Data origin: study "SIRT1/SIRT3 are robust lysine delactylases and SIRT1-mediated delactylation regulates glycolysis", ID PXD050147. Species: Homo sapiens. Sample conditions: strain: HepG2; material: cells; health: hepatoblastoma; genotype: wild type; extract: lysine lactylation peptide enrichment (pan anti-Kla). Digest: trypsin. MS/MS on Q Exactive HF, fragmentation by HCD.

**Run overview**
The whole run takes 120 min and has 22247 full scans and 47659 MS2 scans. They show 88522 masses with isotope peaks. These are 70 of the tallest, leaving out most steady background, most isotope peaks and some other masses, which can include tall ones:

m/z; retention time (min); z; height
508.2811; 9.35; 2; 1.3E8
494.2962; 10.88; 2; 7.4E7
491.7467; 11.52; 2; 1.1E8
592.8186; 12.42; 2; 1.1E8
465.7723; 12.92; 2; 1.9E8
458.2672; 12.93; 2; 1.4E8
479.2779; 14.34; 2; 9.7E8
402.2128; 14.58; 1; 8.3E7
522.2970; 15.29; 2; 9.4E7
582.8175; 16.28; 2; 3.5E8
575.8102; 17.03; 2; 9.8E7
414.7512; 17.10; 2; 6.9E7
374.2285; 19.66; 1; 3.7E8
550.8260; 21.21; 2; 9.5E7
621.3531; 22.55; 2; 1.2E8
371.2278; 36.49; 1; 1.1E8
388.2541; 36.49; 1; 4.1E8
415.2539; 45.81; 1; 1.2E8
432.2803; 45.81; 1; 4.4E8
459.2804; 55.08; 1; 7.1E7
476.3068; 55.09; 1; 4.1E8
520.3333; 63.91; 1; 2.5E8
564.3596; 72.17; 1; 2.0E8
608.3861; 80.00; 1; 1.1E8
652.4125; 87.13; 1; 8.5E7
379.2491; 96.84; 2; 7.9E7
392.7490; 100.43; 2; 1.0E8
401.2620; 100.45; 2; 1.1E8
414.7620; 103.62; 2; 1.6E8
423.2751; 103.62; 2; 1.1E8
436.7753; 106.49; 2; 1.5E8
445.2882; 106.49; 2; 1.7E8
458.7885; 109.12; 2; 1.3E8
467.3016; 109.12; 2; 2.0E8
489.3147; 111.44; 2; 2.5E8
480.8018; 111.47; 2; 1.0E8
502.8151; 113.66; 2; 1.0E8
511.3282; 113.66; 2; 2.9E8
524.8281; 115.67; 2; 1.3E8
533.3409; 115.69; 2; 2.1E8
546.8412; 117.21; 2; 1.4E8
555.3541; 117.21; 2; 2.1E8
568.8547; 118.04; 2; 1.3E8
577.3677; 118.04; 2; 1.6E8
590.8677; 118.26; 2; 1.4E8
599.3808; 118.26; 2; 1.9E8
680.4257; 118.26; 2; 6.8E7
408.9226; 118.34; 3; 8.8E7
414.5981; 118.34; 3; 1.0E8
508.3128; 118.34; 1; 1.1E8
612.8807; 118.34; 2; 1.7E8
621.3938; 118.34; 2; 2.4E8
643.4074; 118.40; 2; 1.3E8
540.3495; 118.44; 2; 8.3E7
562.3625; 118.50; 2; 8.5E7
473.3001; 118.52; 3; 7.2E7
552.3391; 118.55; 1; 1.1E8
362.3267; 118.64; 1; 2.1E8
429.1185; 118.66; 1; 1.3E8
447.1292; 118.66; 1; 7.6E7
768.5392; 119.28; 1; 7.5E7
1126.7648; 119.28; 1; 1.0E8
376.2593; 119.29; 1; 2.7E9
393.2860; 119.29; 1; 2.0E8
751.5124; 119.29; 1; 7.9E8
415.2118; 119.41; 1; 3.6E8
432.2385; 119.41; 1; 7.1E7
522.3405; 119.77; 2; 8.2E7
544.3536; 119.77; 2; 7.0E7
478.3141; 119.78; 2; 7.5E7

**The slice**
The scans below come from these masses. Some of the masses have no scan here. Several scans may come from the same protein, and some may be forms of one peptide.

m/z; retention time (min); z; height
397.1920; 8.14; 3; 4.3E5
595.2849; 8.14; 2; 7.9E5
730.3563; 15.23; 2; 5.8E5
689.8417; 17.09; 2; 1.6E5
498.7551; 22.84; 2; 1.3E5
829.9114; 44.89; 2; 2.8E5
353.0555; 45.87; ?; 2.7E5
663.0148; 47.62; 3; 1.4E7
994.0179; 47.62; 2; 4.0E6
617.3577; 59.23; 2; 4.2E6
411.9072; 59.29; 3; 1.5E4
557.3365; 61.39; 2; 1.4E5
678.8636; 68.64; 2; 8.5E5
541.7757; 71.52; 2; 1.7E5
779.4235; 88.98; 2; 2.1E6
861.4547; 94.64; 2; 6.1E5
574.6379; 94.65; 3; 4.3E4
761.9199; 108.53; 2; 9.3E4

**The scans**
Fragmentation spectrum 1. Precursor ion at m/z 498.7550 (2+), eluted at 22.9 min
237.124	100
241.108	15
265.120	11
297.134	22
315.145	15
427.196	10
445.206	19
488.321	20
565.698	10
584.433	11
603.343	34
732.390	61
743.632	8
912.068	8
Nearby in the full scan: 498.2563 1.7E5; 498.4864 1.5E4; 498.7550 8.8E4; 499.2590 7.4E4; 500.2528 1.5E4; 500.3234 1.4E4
Possible peptides: {"TYEDLK(+72.02)R": 0.90}
Annotation: {"237.124": "a2", "265.120": "b2", "488.321": "y3", "603.343": "y4", "732.390": "y5"}

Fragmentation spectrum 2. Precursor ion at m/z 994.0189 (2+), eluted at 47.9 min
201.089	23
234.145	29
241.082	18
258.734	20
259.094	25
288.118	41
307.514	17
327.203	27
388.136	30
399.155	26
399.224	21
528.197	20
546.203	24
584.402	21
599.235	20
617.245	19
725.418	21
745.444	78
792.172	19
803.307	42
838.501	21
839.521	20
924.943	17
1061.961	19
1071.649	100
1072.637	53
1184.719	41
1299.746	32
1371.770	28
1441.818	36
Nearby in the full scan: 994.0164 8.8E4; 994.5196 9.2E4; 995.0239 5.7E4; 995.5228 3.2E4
Possible peptides: {"SAEEEAADLPTKPTK(+72.02)ISK": 0.35}
Annotation: {"234.145": "y2", "241.082": "internal EE-H2O", "259.094": "internal EE", "288.118": "b3", "327.203": "internal PTK", "388.136": "internal EEE", "399.155": "b4-H2O", "399.224": "internal PTK(+72.02)", "528.197": "b5-H2O", "546.203": "b5", "599.235": "b6-H2O", "617.245": "b6", "725.418": "internal PTKPTK(+72.02)", "745.444": "y6", "803.307": "b8", "1071.649": "y9", "1184.719": "y10", "1299.746": "y11", "1441.818": "y13"}

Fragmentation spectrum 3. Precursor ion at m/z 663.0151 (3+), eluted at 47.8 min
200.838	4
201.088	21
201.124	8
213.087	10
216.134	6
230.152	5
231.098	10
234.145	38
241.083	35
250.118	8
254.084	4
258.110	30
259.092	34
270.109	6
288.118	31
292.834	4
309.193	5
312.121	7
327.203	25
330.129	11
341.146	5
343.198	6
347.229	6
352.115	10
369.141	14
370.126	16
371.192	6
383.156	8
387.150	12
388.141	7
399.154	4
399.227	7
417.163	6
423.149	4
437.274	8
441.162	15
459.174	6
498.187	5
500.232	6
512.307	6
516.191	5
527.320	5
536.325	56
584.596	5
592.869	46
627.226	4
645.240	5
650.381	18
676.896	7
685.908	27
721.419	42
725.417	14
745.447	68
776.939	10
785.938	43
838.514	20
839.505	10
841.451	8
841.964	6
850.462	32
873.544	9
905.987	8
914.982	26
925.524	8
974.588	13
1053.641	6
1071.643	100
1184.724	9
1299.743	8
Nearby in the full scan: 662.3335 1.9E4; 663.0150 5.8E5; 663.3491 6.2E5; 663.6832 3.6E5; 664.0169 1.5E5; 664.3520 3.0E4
Possible peptides: {"SAEEEAADLPTKPTK(+72.02)ISK": 0.85}
Annotation: {"201.088": "internal AE", "201.124": "internal IS", "216.134": "y2-H2O", "230.152": "internal TK", "231.098": "internal EE-CO", "234.145": "y2", "241.083": "internal EE-H2O", "258.110": "internal AAD", "259.092": "internal EE", "270.109": "b3-H2O", "288.118": "b3", "309.193": "internal PTK-H2O", "312.121": "internal AEE-H2O", "327.203": "internal PTK", "330.129": "internal AEE", "347.229": "y3", "371.192": "internal AADL", "387.150": "internal EAAD", "399.154": "b4-H2O", "399.227": "internal PTK(+72.02)", "417.163": "b4", "437.274": "y7^2", "459.174": "internal AEEE", "512.307": "internal PTK(+72.02)I", "527.320": "y9-H2O^2", "536.325": "y9^2", "592.869": "y10^2", "650.381": "y11^2", "676.896": "y12-H2O^2", "721.419": "y13^2", "725.417": "internal PTKPTK(+72.02)", "745.447": "y6", "776.939": "y14-H2O^2", "785.938": "y14^2", "841.451": "y15-H2O^2", "850.462": "y15^2", "873.544": "y7", "914.982": "y16^2", "974.588": "y8", "1053.641": "y9-H2O", "1071.643": "y9", "1184.724": "y10", "1299.743": "y11"}

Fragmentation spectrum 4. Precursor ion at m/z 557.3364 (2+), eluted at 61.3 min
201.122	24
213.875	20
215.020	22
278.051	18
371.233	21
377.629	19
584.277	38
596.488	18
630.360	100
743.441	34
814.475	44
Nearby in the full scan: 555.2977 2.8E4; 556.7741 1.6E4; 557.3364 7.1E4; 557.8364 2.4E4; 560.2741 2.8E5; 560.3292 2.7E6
Possible peptides: {"LSVAIPK(+72.02)ASR": 0.40}
Annotation: {"201.122": "b2", "371.233": "b4", "630.360": "y5", "743.441": "y6", "814.475": "y7"}

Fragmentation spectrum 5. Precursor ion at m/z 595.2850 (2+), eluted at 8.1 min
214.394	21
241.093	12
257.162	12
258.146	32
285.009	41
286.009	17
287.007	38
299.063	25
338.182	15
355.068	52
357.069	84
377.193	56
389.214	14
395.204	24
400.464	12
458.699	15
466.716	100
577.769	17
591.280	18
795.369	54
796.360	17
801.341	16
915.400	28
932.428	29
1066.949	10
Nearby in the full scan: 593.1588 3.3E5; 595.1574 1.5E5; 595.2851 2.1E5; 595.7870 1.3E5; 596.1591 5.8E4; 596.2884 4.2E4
Possible peptides: {"GK(+72.02)HGFSDNQK": 0.85}
Annotation: {"257.162": "y2-H2O", "258.146": "b2", "338.182": "internal K(+72.02)H", "377.193": "b3-H2O", "389.214": "y3", "395.204": "b3", "466.716": "y8^2", "591.280": "y5", "795.369": "y7", "801.341": "b7", "915.400": "b8", "932.428": "y8"}

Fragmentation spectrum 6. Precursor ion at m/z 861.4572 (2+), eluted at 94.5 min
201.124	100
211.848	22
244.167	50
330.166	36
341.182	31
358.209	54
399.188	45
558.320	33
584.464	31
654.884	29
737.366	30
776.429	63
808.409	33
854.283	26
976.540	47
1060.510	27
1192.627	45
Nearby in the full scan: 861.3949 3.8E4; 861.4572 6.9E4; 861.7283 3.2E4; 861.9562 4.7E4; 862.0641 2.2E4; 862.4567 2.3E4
Possible peptides: {"SLESLDTSLFAK(+72.02)NPK": 0.90}
Annotation: {"201.124": "b2", "244.167": "y2", "330.166": "b3", "341.182": "y3-NH3", "358.209": "y3", "399.188": "b4-H2O", "558.320": "y4", "776.429": "y6", "976.540": "y8", "1192.627": "y10"}

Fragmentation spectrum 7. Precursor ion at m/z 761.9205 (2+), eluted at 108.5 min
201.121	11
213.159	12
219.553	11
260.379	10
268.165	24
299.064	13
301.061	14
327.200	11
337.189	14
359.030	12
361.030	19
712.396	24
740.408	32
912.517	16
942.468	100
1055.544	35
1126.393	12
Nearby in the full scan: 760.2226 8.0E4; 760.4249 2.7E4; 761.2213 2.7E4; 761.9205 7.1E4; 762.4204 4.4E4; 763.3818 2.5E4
Possible peptides: {"LSGPLISDFFAK(+72.02)R": 0.40}
Annotation: {"201.121": "b2", "268.165": "internal GPL", "337.189": "b4-H2O", "740.408": "y5", "942.468": "y7", "1055.544": "y8"}

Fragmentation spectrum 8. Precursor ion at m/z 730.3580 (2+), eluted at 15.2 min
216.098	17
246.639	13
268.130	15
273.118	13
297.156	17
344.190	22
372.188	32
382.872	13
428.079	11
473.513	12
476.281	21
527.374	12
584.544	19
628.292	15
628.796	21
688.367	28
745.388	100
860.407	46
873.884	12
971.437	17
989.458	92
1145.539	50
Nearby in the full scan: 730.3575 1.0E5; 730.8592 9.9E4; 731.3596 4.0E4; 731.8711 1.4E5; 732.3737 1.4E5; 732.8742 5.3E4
Possible peptides: {"VSQGVEDGPDTK(+72.02)R": 0.90}
Annotation: {"216.098": "internal SQ", "273.118": "internal SQG", "297.156": "b3-H2O", "344.190": "a4", "372.188": "b4", "476.281": "y3", "628.292": "y11-H2O^2", "628.796": "y11-NH3^2", "688.367": "y5", "745.388": "y6", "860.407": "y7", "971.437": "y8-H2O", "989.458": "y8", "1145.539": "y10"}

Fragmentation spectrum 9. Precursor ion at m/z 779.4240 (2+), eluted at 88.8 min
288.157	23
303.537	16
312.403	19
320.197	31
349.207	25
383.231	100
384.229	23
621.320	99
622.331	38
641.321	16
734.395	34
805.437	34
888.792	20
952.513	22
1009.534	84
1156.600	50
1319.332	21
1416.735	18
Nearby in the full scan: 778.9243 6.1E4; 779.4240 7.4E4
Possible peptides: {"ISK(+72.02)FGFAIGSQTTK with an M+1 precursor": 0.90}
Annotation: {"288.157": "internal SK(+72.02)", "349.207": "y3", "383.231": "b3-H2O", "621.320": "y6", "734.395": "y7", "805.437": "y8", "952.513": "y9", "1009.534": "y10", "1156.600": "y11"}

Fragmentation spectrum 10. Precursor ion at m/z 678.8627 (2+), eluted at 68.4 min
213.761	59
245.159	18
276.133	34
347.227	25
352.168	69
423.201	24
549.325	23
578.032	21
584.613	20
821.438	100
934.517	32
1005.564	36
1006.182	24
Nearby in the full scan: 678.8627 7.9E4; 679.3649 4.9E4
Possible peptides: {"FGFAIGSQTTK(+72.02)K": 0.35}
Annotation: {"276.133": "internal GFA", "347.227": "y2", "352.168": "b3", "423.201": "b4", "549.325": "y4", "821.438": "y7", "934.517": "y8", "1005.564": "y9"}

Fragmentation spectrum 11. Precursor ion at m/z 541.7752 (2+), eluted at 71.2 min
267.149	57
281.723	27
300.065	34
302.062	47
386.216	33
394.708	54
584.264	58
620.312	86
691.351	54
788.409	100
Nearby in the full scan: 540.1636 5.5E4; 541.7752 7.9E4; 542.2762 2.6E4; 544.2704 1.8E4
Possible peptides: {"FFPASFPNR": 0.99}
Annotation: {"267.149": "y4^2", "386.216": "y3", "394.708": "y7^2", "620.312": "y5", "691.351": "y6", "788.409": "y7"}

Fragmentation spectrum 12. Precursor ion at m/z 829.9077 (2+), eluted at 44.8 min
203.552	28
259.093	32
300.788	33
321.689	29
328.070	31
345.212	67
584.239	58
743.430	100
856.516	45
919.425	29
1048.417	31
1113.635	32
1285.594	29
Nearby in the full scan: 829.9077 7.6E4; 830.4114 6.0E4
Possible peptides: {"SAEEEAADLPTK(+72.02)PTK": 0.35}
Annotation: {"259.093": "internal EE", "345.212": "y3", "743.430": "y6", "856.516": "y7", "1113.635": "y10"}

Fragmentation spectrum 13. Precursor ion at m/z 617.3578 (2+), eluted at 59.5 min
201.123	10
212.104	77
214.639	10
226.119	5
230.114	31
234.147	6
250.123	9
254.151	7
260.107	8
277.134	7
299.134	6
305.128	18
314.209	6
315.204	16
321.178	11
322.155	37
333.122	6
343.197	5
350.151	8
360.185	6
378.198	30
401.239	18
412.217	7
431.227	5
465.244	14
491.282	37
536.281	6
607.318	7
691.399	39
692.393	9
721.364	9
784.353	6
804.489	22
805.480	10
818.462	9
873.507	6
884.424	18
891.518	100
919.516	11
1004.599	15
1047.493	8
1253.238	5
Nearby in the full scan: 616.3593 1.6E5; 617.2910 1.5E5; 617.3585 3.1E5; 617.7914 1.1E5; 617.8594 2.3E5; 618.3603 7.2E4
Possible peptides: {"ASAISIK(+72.02)LGSSK": 0.90}
Annotation: {"201.123": "internal IS", "212.104": "b3-H2O", "230.114": "b3", "234.147": "y2", "314.209": "internal IK(+72.02)", "315.204": "a4", "321.178": "y3", "343.197": "b4", "360.185": "y4-H2O", "378.198": "y4", "401.239": "internal SIK(+72.02)", "412.217": "b5-H2O", "491.282": "y5", "691.399": "y6", "804.489": "y7", "873.507": "y8-H2O", "891.518": "y8", "1004.599": "y9"}

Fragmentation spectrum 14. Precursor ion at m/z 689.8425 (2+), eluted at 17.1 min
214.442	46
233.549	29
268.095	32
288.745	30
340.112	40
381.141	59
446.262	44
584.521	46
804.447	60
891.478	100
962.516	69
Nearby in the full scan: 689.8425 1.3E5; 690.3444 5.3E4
Possible peptides: {"EGTEASASK(+72.02)GLEK": 0.35}
Annotation: {"446.262": "y4", "804.447": "y7", "891.478": "y8", "962.516": "y9"}

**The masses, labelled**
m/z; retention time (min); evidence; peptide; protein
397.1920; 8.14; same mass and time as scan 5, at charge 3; GK(+72.02)HGFSDNQK; PCNP
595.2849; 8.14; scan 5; GK(+72.02)HGFSDNQK; PCNP
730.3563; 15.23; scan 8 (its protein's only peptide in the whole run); VSQGVEDGPDTK(+72.02)R; SAE1 (rests on one peptide)
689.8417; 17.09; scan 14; EGTEASASK(+72.02)GLEK (only a guess); HM13, if the peptide is right
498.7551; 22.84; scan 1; TYEDLK(+72.02)R; SF3A3
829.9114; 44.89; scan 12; SAEEEAADLPTK(+72.02)PTK (only a guess); PCNP, if the peptide is right
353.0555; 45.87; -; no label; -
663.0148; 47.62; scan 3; SAEEEAADLPTKPTK(+72.02)ISK; PCNP
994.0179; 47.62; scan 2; SAEEEAADLPTKPTK(+72.02)ISK (only a guess); PCNP, if the peptide is right
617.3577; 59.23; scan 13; ASAISIK(+72.02)LGSSK; PCNP
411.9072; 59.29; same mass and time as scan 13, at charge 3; ASAISIK(+72.02)LGSSK; PCNP
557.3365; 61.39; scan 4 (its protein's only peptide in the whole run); LSVAIPK(+72.02)ASR (only a guess); TRNAU1AP, if the peptide is right (rests on one peptide)
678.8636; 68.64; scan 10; FGFAIGSQTTK(+72.02)K (only a guess); PCNP, if the peptide is right
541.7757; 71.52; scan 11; FFPASFPNR; HM13
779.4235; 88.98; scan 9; ISK(+72.02)FGFAIGSQTTK with an M+1 precursor; PCNP
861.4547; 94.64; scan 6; SLESLDTSLFAK(+72.02)NPK; SF3A3
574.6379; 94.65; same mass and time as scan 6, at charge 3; SLESLDTSLFAK(+72.02)NPK; SF3A3
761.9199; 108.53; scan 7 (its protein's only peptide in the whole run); LSGPLISDFFAK(+72.02)R (only a guess); CDKN1C, if the peptide is right (rests on one peptide)

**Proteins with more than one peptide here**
- Scans 1 and 6: 2 peptides of Splicing factor 3A subunit 3 (SF3A3, Q12874). These scans cover residues 292-306 and 491-497 of its 501 residues.
- Scans 3, 5, 9 and 13: 4 peptides of PEST proteolytic signal-containing nuclear protein (PCNP, Q8WW12). These scans cover residues 53-81, 83-94 and 151-160 of its 178 residues. Scans 2, 10 and 12 may belong here too.